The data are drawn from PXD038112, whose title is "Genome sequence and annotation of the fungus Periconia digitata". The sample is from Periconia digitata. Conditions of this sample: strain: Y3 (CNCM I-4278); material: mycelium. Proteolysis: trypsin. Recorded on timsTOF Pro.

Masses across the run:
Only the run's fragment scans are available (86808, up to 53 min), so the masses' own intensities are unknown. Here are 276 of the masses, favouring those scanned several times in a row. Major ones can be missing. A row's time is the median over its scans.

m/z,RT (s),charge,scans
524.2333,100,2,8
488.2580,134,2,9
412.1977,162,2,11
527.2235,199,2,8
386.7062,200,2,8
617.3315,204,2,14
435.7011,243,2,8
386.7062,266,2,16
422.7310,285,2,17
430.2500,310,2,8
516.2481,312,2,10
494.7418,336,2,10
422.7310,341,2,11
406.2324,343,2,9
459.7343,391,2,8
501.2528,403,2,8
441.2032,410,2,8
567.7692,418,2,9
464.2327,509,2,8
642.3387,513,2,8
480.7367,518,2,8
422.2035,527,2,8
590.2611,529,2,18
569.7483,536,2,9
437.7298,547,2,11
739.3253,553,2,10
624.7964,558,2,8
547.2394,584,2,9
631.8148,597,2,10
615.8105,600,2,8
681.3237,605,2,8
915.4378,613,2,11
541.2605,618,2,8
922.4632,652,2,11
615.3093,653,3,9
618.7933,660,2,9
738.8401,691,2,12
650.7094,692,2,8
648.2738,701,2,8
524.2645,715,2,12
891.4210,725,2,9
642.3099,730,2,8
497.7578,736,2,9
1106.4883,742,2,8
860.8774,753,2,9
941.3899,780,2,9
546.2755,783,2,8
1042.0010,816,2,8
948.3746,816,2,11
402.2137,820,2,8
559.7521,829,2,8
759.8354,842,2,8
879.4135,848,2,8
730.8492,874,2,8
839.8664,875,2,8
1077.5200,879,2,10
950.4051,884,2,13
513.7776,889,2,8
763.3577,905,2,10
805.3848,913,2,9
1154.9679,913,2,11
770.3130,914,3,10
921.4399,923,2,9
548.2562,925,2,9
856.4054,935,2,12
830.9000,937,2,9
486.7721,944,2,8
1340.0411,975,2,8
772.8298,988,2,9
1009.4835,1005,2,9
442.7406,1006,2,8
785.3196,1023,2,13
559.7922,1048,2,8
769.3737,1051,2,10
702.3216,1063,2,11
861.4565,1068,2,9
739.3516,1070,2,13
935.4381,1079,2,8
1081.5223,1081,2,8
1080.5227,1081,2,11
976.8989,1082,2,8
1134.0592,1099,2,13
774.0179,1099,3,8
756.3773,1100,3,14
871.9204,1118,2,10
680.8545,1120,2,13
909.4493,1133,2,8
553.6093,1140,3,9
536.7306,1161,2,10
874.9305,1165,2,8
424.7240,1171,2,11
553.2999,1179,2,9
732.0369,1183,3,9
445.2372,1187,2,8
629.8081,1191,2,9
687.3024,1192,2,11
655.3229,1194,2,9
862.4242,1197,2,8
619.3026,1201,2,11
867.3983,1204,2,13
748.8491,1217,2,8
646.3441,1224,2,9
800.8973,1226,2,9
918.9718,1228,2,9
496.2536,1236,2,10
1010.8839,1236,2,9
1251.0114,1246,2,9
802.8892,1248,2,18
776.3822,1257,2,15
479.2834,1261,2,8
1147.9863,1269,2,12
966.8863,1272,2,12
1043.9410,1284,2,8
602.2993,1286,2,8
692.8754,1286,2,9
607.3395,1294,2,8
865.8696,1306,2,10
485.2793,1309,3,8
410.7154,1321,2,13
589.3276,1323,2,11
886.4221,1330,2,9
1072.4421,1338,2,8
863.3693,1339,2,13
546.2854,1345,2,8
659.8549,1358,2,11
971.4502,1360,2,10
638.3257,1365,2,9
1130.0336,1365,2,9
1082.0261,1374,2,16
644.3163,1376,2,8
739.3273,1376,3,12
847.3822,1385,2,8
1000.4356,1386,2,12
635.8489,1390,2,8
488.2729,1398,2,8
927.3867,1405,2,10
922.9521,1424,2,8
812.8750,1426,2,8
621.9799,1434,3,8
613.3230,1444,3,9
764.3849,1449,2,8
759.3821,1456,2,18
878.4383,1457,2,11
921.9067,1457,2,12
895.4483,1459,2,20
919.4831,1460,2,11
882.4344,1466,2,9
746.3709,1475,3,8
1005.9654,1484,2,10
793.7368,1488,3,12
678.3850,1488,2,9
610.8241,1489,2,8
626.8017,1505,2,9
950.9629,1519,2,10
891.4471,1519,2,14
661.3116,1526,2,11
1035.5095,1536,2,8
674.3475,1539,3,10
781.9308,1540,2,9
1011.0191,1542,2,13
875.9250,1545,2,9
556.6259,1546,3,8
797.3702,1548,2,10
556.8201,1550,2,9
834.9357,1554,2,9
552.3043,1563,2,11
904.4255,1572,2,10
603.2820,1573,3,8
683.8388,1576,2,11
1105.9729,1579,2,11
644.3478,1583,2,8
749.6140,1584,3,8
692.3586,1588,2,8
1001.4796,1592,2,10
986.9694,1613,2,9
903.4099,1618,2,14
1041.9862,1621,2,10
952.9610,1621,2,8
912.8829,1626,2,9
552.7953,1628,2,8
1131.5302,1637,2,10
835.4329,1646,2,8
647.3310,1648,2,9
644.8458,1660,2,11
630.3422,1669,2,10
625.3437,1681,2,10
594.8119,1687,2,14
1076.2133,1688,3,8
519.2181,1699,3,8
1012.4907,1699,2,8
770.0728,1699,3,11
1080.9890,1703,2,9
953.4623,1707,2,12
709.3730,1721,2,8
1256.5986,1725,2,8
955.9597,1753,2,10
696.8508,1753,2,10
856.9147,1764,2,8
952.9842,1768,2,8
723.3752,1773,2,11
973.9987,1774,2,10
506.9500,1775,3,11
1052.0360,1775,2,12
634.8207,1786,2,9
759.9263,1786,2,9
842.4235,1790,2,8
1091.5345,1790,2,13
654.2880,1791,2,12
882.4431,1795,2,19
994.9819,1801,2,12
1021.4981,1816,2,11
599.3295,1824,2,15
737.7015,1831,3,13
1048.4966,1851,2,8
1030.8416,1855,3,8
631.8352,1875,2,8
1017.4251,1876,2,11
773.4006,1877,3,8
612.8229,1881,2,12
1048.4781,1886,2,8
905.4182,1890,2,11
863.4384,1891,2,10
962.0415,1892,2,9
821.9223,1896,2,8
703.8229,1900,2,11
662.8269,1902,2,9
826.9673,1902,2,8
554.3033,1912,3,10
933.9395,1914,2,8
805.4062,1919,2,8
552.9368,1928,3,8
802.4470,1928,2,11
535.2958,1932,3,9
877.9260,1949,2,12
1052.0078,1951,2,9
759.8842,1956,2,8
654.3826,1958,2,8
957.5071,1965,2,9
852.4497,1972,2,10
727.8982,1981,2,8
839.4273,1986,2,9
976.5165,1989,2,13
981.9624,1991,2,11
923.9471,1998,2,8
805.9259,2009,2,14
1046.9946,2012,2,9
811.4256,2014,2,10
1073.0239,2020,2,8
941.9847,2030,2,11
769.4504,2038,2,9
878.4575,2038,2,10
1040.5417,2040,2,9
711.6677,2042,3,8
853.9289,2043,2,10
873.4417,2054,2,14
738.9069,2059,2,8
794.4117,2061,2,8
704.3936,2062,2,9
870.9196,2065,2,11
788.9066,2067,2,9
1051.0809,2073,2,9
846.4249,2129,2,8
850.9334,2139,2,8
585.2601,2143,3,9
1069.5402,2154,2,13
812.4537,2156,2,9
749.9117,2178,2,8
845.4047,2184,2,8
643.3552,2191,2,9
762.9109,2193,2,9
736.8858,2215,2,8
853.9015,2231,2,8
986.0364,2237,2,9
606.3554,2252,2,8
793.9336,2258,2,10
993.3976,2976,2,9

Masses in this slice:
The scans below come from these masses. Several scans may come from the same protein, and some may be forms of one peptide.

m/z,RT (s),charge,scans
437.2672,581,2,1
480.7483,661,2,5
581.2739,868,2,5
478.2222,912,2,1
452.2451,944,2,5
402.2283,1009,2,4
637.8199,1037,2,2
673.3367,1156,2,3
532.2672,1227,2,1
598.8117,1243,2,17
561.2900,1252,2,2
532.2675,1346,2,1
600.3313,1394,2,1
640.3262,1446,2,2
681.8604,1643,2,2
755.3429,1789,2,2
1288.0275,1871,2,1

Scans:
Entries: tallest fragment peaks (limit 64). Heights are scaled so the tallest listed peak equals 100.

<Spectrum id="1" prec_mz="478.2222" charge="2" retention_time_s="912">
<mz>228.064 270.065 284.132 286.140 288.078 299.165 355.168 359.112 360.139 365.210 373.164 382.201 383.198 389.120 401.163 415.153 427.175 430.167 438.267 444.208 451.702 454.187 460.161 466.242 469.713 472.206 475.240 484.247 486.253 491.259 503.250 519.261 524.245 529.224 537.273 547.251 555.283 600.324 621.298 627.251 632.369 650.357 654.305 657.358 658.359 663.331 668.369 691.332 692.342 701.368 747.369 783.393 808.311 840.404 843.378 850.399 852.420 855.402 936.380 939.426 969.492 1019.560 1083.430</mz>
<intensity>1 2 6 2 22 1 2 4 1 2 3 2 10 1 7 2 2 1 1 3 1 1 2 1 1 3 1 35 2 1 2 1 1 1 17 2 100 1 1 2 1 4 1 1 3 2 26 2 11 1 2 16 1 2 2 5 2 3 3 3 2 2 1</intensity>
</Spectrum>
Sequence: DGDIATVAGH
Conf.: 99%
Also possible: none found
From: Elongation factor 3 (PDIGIT_LOCUS7130, A0A9W4UFS0)
Assignments: 555.283 -> y6, 484.247 -> y5, 668.369 -> y7, 288.078 -> b3, 537.273 -> y6-H2O, 783.393 -> y8, 383.198 -> y4, 401.163 -> b4, 284.132 -> y3, 650.357 -> y7-H2O, 444.208 -> a5, 472.206 -> b5, 270.065 -> b3-H2O, 840.404 -> y9, 454.187 -> b5-H2O, 654.305 -> b7-H2O, 466.242 -> y5-H2O, 469.713 -> precursor-NH3++

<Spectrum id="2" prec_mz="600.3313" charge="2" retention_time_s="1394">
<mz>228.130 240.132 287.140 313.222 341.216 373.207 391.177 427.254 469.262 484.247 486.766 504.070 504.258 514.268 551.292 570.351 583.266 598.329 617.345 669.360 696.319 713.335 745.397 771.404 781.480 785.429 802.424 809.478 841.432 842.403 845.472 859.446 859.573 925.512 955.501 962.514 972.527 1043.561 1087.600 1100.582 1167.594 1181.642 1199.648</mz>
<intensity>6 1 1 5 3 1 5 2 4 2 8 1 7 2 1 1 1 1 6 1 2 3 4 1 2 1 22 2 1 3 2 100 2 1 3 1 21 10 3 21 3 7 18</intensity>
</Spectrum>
Sequence: VGAIGGQLIDEK
Conf.: 99%
Also possible: none found
From: Elongation factor 3 (PDIGIT_LOCUS7130, A0A9W4UFS0)
Assignments: 859.446 -> y8, 802.424 -> y7, 972.527 -> y9, 1100.582 -> y11, 1199.648 -> precursor, 1043.561 -> y10, 486.766 -> y9++, 504.258 -> y4, 617.345 -> y5, 228.130 -> b3, 313.222 -> a4, 391.177 -> y3, 745.397 -> y6, 955.501 -> y9-NH3, 842.403 -> y8-NH3, 341.216 -> b4, 809.478 -> b9, 781.480 -> a9, 373.207 -> y6++, 841.432 -> y8-H2O

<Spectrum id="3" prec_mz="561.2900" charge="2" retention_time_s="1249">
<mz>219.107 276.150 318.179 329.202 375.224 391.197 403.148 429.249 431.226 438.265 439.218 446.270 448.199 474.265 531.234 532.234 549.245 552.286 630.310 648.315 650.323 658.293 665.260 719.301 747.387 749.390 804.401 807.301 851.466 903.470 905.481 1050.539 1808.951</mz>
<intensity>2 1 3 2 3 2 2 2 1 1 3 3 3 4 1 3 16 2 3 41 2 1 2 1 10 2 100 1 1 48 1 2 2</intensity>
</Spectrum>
Sequence: AFVGVVTGDEK
Conf.: 99%
Also possible: none found
From: Elongation factor 3 (PDIGIT_LOCUS7130, A0A9W4UFS0)
Assignments: 804.401 -> y8, 903.470 -> y9, 648.315 -> y6, 549.245 -> y5, 747.387 -> y7, 474.265 -> b5, 318.179 -> b3, 448.199 -> y4, 446.270 -> a5, 630.310 -> y6-H2O, 552.286 -> precursor-H2O++, 219.107 -> b2, 1050.539 -> y10, 531.234 -> y5-H2O, 276.150 -> y2

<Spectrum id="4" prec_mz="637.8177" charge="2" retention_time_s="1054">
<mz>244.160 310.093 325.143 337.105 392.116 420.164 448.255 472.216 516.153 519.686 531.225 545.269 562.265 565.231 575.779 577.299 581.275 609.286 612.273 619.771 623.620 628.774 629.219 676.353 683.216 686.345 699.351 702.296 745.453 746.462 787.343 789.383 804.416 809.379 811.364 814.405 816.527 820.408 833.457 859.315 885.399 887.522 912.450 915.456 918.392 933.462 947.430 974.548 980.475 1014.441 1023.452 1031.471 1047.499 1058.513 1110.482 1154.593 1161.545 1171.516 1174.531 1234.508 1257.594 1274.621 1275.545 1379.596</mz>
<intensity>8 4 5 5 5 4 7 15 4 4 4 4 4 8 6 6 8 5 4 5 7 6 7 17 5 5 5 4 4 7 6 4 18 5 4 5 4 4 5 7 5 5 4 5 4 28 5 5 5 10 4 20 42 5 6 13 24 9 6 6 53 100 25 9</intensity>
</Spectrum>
Sequence: INNEQVEGFPK
Conf.: 99%
Also possible: none found
From: Elongation factor 3 (PDIGIT_LOCUS7130, A0A9W4UFS0)
Assignments: 1274.621 -> precursor, 1047.499 -> y9, 933.462 -> y8, 1161.545 -> y10, 1031.471 -> b9, 804.416 -> y7, 676.353 -> y6, 1014.441 -> b9-NH3, 244.160 -> y2, 581.275 -> y10++, 448.255 -> y4, 577.299 -> y5, 809.379 -> b7-H2O, 325.143 -> b3-NH3, 915.456 -> y8-H2O

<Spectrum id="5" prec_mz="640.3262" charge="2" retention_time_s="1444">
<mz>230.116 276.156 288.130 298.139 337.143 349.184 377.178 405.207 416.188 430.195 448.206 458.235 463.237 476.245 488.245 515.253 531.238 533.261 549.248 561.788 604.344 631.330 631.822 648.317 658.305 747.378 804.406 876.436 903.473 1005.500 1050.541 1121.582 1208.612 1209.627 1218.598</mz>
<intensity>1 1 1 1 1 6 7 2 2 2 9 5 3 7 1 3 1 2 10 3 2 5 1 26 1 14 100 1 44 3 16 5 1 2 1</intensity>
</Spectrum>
Compared with scan 3, the neutral mass is about 158.07 Da heavier. Shared peaks include scan 3's y2, y4, y5, y6, y7, y8, y9 and y10. Shifted by that mass: that scan's b2 to 377.178 (b4 here), b3 to 476.245 (b5 here).
Sequence: ASAFVGVVTGDEK
Conf.: 99%
Also possible: none found
From: Elongation factor 3 (PDIGIT_LOCUS7130, A0A9W4UFS0)
Assignments: 804.406 -> y8, 903.473 -> y9, 648.317 -> y6, 1050.541 -> y10, 747.378 -> y7, 549.248 -> y5, 448.206 -> y4, 476.245 -> b5, 377.178 -> b4, 349.184 -> a4, 1121.582 -> y11, 631.330 -> precursor-H2O++, 458.235 -> b5-H2O, 515.253 -> b6-H2O, 430.195 -> y4-H2O, 1208.612 -> y12, 631.822 -> precursor-NH3++, 531.238 -> y5-H2O, 230.116 -> b3, 276.156 -> y2

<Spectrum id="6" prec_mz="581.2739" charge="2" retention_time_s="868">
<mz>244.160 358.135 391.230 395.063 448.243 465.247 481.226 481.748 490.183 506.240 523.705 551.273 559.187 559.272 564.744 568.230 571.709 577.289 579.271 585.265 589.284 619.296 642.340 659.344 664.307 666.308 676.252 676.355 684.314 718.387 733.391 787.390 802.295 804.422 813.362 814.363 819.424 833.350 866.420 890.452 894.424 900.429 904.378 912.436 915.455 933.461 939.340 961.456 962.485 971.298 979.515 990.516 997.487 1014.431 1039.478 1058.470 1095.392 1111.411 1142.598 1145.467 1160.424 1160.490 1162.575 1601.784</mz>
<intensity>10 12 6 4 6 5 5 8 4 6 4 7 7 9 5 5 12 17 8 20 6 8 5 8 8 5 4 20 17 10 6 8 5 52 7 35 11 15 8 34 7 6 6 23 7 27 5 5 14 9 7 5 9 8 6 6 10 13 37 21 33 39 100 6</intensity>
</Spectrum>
Against scan 4, this peptide measures about 113.09 Da lighter. Shared peaks include that scan's y2, y5, y6, y7 and y8.
Sequence: NNEQVEGFPK
Conf.: 99%
Also possible: none found
From: Elongation factor 3 (PDIGIT_LOCUS7130, A0A9W4UFS0)
Assignments: 804.422 -> y7, 933.461 -> y8, 676.355 -> y6, 585.265 -> b5, 577.289 -> y5, 358.135 -> b3, 244.160 -> y2, 787.390 -> y7-NH3, 659.344 -> y6-NH3, 915.455 -> y8-H2O, 391.230 -> y3, 568.230 -> b5-NH3

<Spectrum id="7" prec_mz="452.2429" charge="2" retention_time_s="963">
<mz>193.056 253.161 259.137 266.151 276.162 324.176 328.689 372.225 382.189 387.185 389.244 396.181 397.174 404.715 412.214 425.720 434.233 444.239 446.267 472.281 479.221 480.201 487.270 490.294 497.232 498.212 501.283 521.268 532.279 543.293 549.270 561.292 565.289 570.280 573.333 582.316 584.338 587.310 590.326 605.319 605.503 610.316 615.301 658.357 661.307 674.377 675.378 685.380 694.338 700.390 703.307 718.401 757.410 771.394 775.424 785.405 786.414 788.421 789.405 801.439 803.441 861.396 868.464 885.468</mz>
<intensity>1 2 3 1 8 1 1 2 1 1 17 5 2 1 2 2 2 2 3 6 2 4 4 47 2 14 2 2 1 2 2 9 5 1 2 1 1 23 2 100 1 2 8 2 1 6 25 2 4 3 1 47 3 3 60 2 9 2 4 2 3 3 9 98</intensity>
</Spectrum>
Sequence: QGLDTLTR
Conf.: 99%
Also possible: none found
From: Elongation factor 3 (PDIGIT_LOCUS7130, A0A9W4UFS0)
Assignments: 605.319 -> y5, 775.424 -> y7, 718.401 -> y6, 490.294 -> y4, 587.310 -> y5-H2O, 389.244 -> y3, 498.212 -> b5-NH3, 276.162 -> y2, 472.281 -> y4-H2O, 396.181 -> b4-H2O, 700.390 -> y6-H2O, 757.410 -> y7-H2O, 259.137 -> y2-NH3, 610.316 -> b6-H2O, 497.232 -> b5-H2O, 372.225 -> y3-NH3, 397.174 -> b4-NH3, 387.185 -> GLDT internal

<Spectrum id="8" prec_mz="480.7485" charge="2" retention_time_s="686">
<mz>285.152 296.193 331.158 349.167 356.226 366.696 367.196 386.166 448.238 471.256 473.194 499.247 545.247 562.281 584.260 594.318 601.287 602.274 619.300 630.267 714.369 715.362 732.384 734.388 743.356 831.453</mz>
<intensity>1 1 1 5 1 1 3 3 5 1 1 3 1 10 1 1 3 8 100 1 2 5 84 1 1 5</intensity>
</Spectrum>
Sequence: EVIGNVDSK
Conf.: 99%
Also possible: none found
From: Elongation factor 3 (PDIGIT_LOCUS7130, A0A9W4UFS0)
Assignments: 619.300 -> y6, 732.384 -> y7, 562.281 -> y5, 602.274 -> y6-NH3, 448.238 -> y4, 349.167 -> y3, 715.362 -> y7-NH3, 831.453 -> y8, 386.166 -> GNVD internal, 601.287 -> y6-H2O, 714.369 -> y7-H2O, 331.158 -> y3-H2O, 366.696 -> y7++, 594.318 -> b6-H2O, 285.152 -> IGN internal

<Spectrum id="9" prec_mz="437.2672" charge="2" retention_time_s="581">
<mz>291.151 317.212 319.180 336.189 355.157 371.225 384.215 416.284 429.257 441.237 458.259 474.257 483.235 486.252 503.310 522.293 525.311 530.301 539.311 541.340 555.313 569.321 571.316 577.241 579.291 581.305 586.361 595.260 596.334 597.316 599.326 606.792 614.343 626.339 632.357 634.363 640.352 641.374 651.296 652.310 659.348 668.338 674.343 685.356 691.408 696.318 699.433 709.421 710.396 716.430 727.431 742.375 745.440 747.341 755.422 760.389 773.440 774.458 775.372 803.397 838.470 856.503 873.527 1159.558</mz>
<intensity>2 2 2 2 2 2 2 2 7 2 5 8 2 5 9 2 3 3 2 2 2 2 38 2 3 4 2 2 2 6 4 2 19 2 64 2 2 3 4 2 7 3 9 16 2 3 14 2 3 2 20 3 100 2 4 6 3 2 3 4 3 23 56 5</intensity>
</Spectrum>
Sequence: KLESVGIK
Conf.: 99%
Also possible: none found
From: Elongation factor 3 (PDIGIT_LOCUS7130, A0A9W4UFS0)
Assignments: 745.440 -> y7, 632.357 -> y6, 727.431 -> b7, 614.343 -> b6, 699.433 -> a7, 503.310 -> y5, 597.316 -> b6-NH3, 458.259 -> b4, 710.396 -> b7-NH3, 596.334 -> b6-H2O, 416.284 -> y4, 317.212 -> y3, 441.237 -> b4-NH3, 539.311 -> b5-H2O, 709.421 -> b7-H2O, 371.225 -> b3

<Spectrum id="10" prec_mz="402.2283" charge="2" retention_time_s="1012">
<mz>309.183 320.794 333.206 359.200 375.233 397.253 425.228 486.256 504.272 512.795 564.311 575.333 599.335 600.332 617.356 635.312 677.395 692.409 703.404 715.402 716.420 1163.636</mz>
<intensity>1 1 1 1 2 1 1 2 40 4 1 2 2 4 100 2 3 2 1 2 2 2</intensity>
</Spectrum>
Sequence: SVIESLR
Conf.: 95%
Also possible: none found
From: Elongation factor 3 (PDIGIT_LOCUS7130, A0A9W4UFS0)
Assignments: 617.356 -> y5, 504.272 -> y4, 600.332 -> y5-NH3, 486.256 -> y4-H2O, 375.233 -> y3, 599.335 -> y5-H2O, 716.420 -> y6, 309.183 -> y5++

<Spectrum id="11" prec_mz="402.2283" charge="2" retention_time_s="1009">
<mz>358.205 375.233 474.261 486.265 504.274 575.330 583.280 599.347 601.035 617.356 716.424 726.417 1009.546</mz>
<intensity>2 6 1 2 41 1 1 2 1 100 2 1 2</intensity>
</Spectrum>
Same precursor as scan 10 and at about the same time. The peaks in common include that scan's y3, y4, y5 and y6.
Sequence: SVIESLR
Conf.: 99%
Also possible: none found
From: Elongation factor 3 (PDIGIT_LOCUS7130, A0A9W4UFS0)
Assignments: 617.356 -> y5, 504.274 -> y4, 375.233 -> y3, 486.265 -> y4-H2O, 599.347 -> y5-H2O, 716.424 -> y6, 358.205 -> y3-NH3

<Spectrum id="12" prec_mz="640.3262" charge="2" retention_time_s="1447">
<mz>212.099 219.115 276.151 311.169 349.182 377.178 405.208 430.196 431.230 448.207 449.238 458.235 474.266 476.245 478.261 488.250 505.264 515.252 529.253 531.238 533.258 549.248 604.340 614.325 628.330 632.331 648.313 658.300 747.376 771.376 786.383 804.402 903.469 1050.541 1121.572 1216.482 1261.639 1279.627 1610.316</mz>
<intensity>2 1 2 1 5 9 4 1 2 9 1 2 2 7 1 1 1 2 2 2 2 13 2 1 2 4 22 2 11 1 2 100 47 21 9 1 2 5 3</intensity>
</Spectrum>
Same precursor as scan 5 and at about the same time. Recurring here: that scan's y4, y5, y6, y7, y8, y9, y10 and y11.
Sequence: ASAFVGVVTGDEK
Conf.: 99%
Also possible: none found
From: Elongation factor 3 (PDIGIT_LOCUS7130, A0A9W4UFS0)
Assignments: 804.402 -> y8, 903.469 -> y9, 648.313 -> y6, 1050.541 -> y10, 549.248 -> y5, 747.376 -> y7, 1121.572 -> y11, 377.178 -> b4, 448.207 -> y4, 476.245 -> b5, 349.182 -> a4, 632.331 -> b7, 405.208 -> SAFV internal, 786.383 -> y8-H2O, 533.258 -> b6, 212.099 -> b3-H2O, 458.235 -> b5-H2O, 276.151 -> y2, 515.252 -> b6-H2O, 604.340 -> a7, 531.238 -> y5-H2O, 430.196 -> y4-H2O, 614.325 -> b7-H2O

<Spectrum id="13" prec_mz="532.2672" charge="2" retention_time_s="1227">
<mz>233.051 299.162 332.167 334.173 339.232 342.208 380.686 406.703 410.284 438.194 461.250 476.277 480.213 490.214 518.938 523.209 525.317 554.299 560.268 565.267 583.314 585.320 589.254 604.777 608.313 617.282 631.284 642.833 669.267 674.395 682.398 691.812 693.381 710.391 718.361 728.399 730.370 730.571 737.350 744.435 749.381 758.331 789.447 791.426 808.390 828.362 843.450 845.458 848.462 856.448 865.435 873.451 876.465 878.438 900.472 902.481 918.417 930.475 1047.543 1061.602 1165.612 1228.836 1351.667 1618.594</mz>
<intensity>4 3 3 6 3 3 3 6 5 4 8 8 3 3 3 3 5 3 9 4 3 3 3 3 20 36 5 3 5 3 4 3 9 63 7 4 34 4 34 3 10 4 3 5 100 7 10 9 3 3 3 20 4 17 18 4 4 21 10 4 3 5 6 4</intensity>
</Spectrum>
Sequence: YGLLGPN(+0.98)GSGK
Conf.: 90%
Also possible: none found
From: Elongation factor 3 (PDIGIT_LOCUS7130, A0A9W4UFS0)
Assignments: 617.282 -> y7, 730.370 -> y8, 900.472 -> y10, 843.450 -> y9, 560.268 -> y6, 334.173 -> b3, 583.314 -> b6-H2O

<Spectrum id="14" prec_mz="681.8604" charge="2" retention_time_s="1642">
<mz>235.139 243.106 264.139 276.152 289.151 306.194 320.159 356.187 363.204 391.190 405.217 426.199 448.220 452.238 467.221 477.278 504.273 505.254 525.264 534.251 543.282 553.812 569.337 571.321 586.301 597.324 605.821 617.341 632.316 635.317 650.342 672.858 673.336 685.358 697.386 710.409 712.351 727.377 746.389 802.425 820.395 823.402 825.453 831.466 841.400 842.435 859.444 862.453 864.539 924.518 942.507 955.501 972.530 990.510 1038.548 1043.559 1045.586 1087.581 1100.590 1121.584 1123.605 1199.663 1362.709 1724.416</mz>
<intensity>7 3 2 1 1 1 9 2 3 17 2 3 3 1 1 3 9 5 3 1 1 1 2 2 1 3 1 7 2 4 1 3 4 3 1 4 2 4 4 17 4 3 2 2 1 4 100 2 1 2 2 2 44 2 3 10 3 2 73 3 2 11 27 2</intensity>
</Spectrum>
Relative to scan 2, this peptide measures about 163.06 Da heavier. Shared peaks include scan 2's y5, y7, y8, y9, y10 and y11. Shifted by that mass: that scan's b3 to 391.190 (b4 here), b4 to 504.273 (b5 here).
Sequence: YVGAIGGQLIDEK
Conf.: 99%
Also possible: none found
From: Elongation factor 3 (PDIGIT_LOCUS7130, A0A9W4UFS0)
Assignments: 859.444 -> y8, 1100.590 -> y11, 972.530 -> y9, 1362.709 -> precursor, 391.190 -> b4, 802.425 -> y7, 1199.663 -> y12, 1043.559 -> y10, 504.273 -> b5, 320.159 -> b3, 235.139 -> a2, 617.341 -> y5, 746.389 -> b8, 673.336 -> precursor-NH3++, 842.435 -> b9-NH3, 672.858 -> precursor-H2O++, 243.106 -> GGQ internal, 955.501 -> y9-NH3, 1087.581 -> b11, 543.282 -> b6-H2O, 276.152 -> y2

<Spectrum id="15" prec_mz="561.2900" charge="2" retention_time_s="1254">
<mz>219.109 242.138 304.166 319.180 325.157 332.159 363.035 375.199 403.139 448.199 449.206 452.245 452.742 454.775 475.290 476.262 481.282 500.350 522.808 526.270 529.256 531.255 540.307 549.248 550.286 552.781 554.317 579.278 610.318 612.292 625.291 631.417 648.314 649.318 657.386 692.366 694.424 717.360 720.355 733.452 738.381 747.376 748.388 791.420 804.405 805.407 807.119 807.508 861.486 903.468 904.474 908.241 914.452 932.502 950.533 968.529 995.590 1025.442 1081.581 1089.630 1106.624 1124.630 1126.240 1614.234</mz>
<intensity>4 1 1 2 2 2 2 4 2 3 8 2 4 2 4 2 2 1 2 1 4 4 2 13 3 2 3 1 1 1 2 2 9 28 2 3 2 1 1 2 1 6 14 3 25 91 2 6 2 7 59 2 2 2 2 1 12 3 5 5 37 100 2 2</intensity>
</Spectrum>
Same precursor as scan 3 and at about the same time. Recurring here: scan 3's b2, y4, y5, y6, y7, y8 and y9.
Sequence: AFVGVVTGDEK
Conf.: 90%
Also possible: none found
From: Elongation factor 3 (PDIGIT_LOCUS7130, A0A9W4UFS0)
Assignments: 804.405 -> y8, 549.248 -> y5, 648.314 -> y6, 903.468 -> y9, 747.376 -> y7, 219.109 -> b2, 375.199 -> b4, 448.199 -> y4, 552.781 -> precursor-NH3++, 452.245 -> y9++

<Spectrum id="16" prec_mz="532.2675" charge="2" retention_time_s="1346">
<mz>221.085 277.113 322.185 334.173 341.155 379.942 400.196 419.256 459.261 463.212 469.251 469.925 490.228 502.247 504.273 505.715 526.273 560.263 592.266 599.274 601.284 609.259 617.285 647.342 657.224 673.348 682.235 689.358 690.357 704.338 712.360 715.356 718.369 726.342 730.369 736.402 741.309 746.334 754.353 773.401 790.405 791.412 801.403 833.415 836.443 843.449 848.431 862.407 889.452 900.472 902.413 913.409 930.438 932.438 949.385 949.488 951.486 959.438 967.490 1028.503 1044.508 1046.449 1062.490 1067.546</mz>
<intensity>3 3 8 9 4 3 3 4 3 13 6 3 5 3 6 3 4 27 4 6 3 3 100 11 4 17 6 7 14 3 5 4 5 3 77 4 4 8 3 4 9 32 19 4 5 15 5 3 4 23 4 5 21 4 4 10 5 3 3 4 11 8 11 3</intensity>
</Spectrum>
Same precursor as scan 13, but 2 min later. The peaks in common include scan 13's b3, y6, y7, y8, y9 and y10.
Sequence: YGLLGPN(+0.98)GSGK
Conf.: 90%
Also possible: none found
From: Elongation factor 3 (PDIGIT_LOCUS7130, A0A9W4UFS0)
Assignments: 617.285 -> y7, 730.369 -> y8, 560.263 -> y6, 900.472 -> y10, 843.449 -> y9, 463.212 -> y5, 334.173 -> b3, 599.274 -> y7-H2O, 504.273 -> b5, 712.360 -> y8-H2O

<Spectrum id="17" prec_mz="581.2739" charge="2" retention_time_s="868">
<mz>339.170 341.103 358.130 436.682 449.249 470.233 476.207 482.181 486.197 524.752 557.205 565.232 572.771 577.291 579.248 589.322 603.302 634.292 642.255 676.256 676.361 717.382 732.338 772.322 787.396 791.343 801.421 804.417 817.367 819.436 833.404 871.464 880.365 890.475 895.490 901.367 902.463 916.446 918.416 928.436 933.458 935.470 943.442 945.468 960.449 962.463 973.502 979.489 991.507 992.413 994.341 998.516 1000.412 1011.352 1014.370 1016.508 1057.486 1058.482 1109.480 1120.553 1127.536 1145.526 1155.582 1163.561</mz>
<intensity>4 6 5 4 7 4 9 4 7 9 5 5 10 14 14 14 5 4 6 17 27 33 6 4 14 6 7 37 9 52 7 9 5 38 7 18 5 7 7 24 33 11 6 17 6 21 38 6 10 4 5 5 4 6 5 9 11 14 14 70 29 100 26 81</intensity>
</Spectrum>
The same precursor as scan 6 and at about the same time. Recurring here: that scan's b3, y5, y6, y7 and y8.
Sequence: NNEQVEGFPK
Conf.: 80%
Also possible: none found
From: Elongation factor 3 (PDIGIT_LOCUS7130, A0A9W4UFS0), if the peptide is right
Assignments: 804.417 -> y7, 933.458 -> y8, 676.361 -> y6, 901.367 -> b8-NH3, 787.396 -> y7-NH3, 577.291 -> y5, 341.103 -> b3-NH3, 358.130 -> b3

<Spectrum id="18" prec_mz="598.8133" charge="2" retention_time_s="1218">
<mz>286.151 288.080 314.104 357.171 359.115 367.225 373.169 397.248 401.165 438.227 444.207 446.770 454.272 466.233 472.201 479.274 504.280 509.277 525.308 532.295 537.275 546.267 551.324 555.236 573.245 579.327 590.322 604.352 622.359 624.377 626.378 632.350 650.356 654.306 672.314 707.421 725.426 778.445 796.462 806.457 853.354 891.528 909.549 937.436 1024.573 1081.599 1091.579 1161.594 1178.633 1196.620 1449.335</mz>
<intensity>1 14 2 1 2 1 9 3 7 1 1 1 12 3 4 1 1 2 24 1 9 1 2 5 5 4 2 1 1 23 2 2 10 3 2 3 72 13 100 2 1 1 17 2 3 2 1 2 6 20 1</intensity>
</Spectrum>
Relative to scan 1, this peptide measures about 241.18 Da heavier. Recurring here: that scan's b3, b4 and b5. Moved by the same mass: scan 1's y3 to 525.308 (y5 here), y4 to 624.377 (y6 here), y5 to 725.426 (y7 here), y6 to 796.462 (y8 here), y7 to 909.549 (y9 here).
Sequence: DGDIATVAGHLK
Conf.: 99%
Also possible: none found
From: Elongation factor 3 (PDIGIT_LOCUS7130, A0A9W4UFS0)
Assignments: 796.462 -> y8, 725.426 -> y7, 525.308 -> y5, 624.377 -> y6, 1196.620 -> precursor, 909.549 -> y9, 288.080 -> b3, 778.445 -> y8-H2O, 454.272 -> y4, 373.169 -> a4, 401.165 -> b4, 555.236 -> b6-H2O, 573.245 -> b6, 472.201 -> b5, 707.421 -> y7-H2O, 1024.573 -> y10, 654.306 -> b7-H2O, 397.248 -> y3, 672.314 -> b7, 1081.599 -> y11, 937.436 -> b10, 446.770 -> y9-NH3++, 504.280 -> y10-NH3++, 444.207 -> a5, 532.295 -> y11-H2O++, 891.528 -> y9-H2O

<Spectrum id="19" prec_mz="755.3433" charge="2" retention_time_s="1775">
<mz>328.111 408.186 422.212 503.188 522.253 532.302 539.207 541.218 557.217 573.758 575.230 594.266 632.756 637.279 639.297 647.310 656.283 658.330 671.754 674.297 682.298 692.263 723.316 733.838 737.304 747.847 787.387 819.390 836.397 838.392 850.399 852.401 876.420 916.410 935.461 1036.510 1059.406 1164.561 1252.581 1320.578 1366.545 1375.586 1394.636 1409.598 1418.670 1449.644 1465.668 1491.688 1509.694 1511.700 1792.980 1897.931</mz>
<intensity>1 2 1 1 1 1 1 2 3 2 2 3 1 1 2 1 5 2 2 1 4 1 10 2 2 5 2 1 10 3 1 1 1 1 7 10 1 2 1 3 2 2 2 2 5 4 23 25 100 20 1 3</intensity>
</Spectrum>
Sequence: DTEQTVIEWTC(+57.02)K
Conf.: 99%
Also possible: none found
From: Elongation factor 3 (PDIGIT_LOCUS7130, A0A9W4UFS0)
Assignments: 1509.694 -> precursor, 836.397 -> y6, 723.316 -> y5, 1036.510 -> y8, 935.461 -> y7, 656.283 -> b6-H2O, 594.266 -> y4, 557.217 -> b5-H2O, 575.230 -> b5, 1394.636 -> y11, 408.186 -> y3, 1164.561 -> y9, 787.387 -> b7, 328.111 -> b3-H2O, 916.410 -> b8, 674.297 -> b6, 647.310 -> y10++

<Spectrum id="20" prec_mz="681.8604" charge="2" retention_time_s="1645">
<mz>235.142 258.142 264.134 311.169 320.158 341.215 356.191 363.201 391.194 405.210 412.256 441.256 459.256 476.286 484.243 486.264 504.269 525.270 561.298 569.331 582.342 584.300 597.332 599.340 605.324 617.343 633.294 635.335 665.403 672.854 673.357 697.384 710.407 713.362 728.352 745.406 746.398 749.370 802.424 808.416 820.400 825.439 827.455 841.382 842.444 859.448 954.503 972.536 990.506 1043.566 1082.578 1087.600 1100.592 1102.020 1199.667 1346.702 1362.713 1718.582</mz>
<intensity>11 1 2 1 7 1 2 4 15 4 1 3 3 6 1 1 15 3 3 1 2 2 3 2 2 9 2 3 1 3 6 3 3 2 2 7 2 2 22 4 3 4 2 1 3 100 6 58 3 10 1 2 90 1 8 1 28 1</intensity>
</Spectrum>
The same precursor as scan 14 and at about the same time. The peaks in common include that scan's b3, b4, y5, y7, y8, y10, y11 and y12.
Sequence: YVGAIGGQLIDEK
Conf.: 99%
Also possible: none found
From: Elongation factor 3 (PDIGIT_LOCUS7130, A0A9W4UFS0)
Assignments: 859.448 -> y8, 1100.592 -> y11, 972.536 -> b10, 1362.713 -> precursor, 802.424 -> y7, 504.269 -> y4, 391.194 -> b4, 235.142 -> a2, 1043.566 -> y10, 617.343 -> y5, 1199.667 -> y12, 745.406 -> y6, 320.158 -> b3, 954.503 -> y9-H2O, 673.357 -> precursor-NH3++, 363.201 -> a4, 672.854 -> precursor-H2O++, 561.298 -> b6, 842.444 -> b9-NH3, 356.191 -> IGGQ internal, 599.340 -> y5-H2O, 1082.578 -> y11-H2O, 341.215 -> VGAI internal, 486.264 -> b5-H2O, 412.256 -> GQLI internal, 258.142 -> y2-H2O

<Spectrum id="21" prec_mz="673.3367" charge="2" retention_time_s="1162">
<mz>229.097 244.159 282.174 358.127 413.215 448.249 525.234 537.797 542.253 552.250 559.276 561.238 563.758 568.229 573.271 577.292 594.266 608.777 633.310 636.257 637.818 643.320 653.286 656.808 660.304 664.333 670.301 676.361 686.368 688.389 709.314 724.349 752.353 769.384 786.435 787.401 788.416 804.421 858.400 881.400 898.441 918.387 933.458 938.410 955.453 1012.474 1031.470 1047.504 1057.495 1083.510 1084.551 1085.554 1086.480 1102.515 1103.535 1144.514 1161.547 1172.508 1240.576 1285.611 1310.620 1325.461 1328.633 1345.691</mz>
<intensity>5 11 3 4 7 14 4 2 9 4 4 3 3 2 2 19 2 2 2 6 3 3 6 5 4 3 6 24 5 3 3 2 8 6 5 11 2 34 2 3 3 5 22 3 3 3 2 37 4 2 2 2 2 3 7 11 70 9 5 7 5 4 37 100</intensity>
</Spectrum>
Relative to scan 4, the neutral mass is about 71.04 Da heavier. Shared peaks include that scan's y4, y5, y6, y7, y8, y9 and y10. Moved by the same mass: scan 4's b9 to 1102.515 (b10 here).
Sequence: AINNEQVEGFPK
Conf.: 99%
Also possible: none found
From: Elongation factor 3 (PDIGIT_LOCUS7130, A0A9W4UFS0)
Assignments: 1161.547 -> y10, 1047.504 -> y9, 804.421 -> y7, 676.361 -> y6, 933.458 -> y8, 577.292 -> y5, 448.249 -> y4, 1144.514 -> y10-NH3, 787.401 -> y7-NH3, 542.253 -> b5, 752.353 -> b7-NH3, 413.215 -> b4, 670.301 -> b6, 769.384 -> b7, 653.286 -> b6-NH3, 525.234 -> b5-NH3, 559.276 -> y5-H2O, 955.453 -> b9, 1102.515 -> b10, 938.410 -> b9-NH3, 637.818 -> y11++, 881.400 -> b8-NH3, 898.441 -> b8, 664.333 -> precursor-H2O++

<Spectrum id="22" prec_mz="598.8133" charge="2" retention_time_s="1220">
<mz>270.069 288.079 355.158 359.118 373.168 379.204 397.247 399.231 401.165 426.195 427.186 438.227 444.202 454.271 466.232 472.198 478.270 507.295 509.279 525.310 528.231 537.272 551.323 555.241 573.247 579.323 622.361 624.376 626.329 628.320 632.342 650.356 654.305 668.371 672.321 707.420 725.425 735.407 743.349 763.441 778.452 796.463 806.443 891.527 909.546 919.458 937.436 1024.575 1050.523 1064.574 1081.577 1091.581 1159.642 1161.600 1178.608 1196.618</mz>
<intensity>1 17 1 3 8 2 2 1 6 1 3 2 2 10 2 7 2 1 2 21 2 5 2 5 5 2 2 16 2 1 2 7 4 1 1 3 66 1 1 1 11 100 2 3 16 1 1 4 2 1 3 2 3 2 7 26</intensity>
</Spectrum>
The same precursor as scan 18 and at about the same time. The peaks in common include scan 18's y4, y5, y6, y7, y8, y9, y10 and y11.
Sequence: DGDIATVAGHLK
Conf.: 99%
Also possible: none found
From: Elongation factor 3 (PDIGIT_LOCUS7130, A0A9W4UFS0)
Assignments: 796.463 -> y8, 725.425 -> y7, 1196.618 -> precursor, 525.310 -> y5, 288.079 -> b3, 624.376 -> y6, 909.546 -> y9, 778.452 -> y8-H2O, 454.271 -> y4, 373.168 -> a4, 472.198 -> b5, 401.165 -> b4, 555.241 -> b6-H2O, 573.247 -> b6, 654.305 -> b7-H2O, 1024.575 -> y10, 1081.577 -> y11, 891.527 -> y9-H2O, 707.420 -> y7-H2O, 397.247 -> y3, 379.204 -> AGHL internal, 1050.523 -> b11, 444.202 -> a5, 937.436 -> b10, 270.069 -> b3-H2O, 743.349 -> b8, 1064.574 -> y11-NH3, 672.321 -> b7

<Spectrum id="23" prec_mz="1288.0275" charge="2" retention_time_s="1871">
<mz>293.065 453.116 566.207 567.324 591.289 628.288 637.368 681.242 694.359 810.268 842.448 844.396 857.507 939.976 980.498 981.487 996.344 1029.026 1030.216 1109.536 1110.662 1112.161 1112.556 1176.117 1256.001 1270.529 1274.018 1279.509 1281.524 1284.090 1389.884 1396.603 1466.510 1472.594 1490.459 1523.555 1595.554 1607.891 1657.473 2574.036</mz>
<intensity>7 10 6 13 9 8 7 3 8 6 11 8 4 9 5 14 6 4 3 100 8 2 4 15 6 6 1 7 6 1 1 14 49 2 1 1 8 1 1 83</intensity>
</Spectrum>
Sequence: AIPAAAAADEVEPDEEEGEDLC(+57.02)NC(+57.02)
Conf.: 90%
Also possible: none found
From: Elongation factor 3 (PDIGIT_LOCUS7130, A0A9W4UFS0)
Assignments: 1109.536 -> b12, 1466.510 -> y12, 453.116 -> y3, 1595.554 -> y13, 637.368 -> b8, 1279.509 -> precursor-NH3++, 810.268 -> y6, 996.344 -> y8, 566.207 -> y4, 980.498 -> b11, 681.242 -> y5

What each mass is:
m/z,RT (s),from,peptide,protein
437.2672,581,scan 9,KLESVGIK,Elongation factor 3 (A0A9W4UFS0)
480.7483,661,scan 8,EVIGNVDSK,Elongation factor 3 (A0A9W4UFS0)
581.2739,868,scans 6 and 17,NNEQVEGFPK,Elongation factor 3 (A0A9W4UFS0)
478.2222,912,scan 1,DGDIATVAGH,Elongation factor 3 (A0A9W4UFS0)
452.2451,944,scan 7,QGLDTLTR,Elongation factor 3 (A0A9W4UFS0)
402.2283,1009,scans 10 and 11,SVIESLR,Elongation factor 3 (A0A9W4UFS0)
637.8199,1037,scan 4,INNEQVEGFPK,Elongation factor 3 (A0A9W4UFS0)
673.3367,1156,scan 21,AINNEQVEGFPK,Elongation factor 3 (A0A9W4UFS0)
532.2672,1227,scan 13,YGLLGPN(+0.98)GSGK,Elongation factor 3 (A0A9W4UFS0)
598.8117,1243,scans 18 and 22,DGDIATVAGHLK,Elongation factor 3 (A0A9W4UFS0)
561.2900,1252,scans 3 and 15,AFVGVVTGDEK,Elongation factor 3 (A0A9W4UFS0)
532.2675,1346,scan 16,YGLLGPN(+0.98)GSGK,Elongation factor 3 (A0A9W4UFS0)
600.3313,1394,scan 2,VGAIGGQLIDEK,Elongation factor 3 (A0A9W4UFS0)
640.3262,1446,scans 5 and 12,ASAFVGVVTGDEK,Elongation factor 3 (A0A9W4UFS0)
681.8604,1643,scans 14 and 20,YVGAIGGQLIDEK,Elongation factor 3 (A0A9W4UFS0)
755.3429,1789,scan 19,DTEQTVIEWTC(+57.02)K,Elongation factor 3 (A0A9W4UFS0)
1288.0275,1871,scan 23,AIPAAAAADEVEPDEEEGEDLC(+57.02)NC(+57.02),Elongation factor 3 (A0A9W4UFS0)

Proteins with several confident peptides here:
- Scans 1, 2, 3, 4, 5, 6, 7, 8, 9, 10, 11, 12, 13, 14, 15, 16, 18, 19, 20, 21, 22 and 23: 16 peptides of Elongation factor 3 (PDIGIT_LOCUS7130, A0A9W4UFS0). These scans cover residues 328-335, 350-370, 377-389, 400-412, 415-421, 424-447, 472-482, 488-499 and 516-535 of its 1060 residues. Scan 17 may belong here too.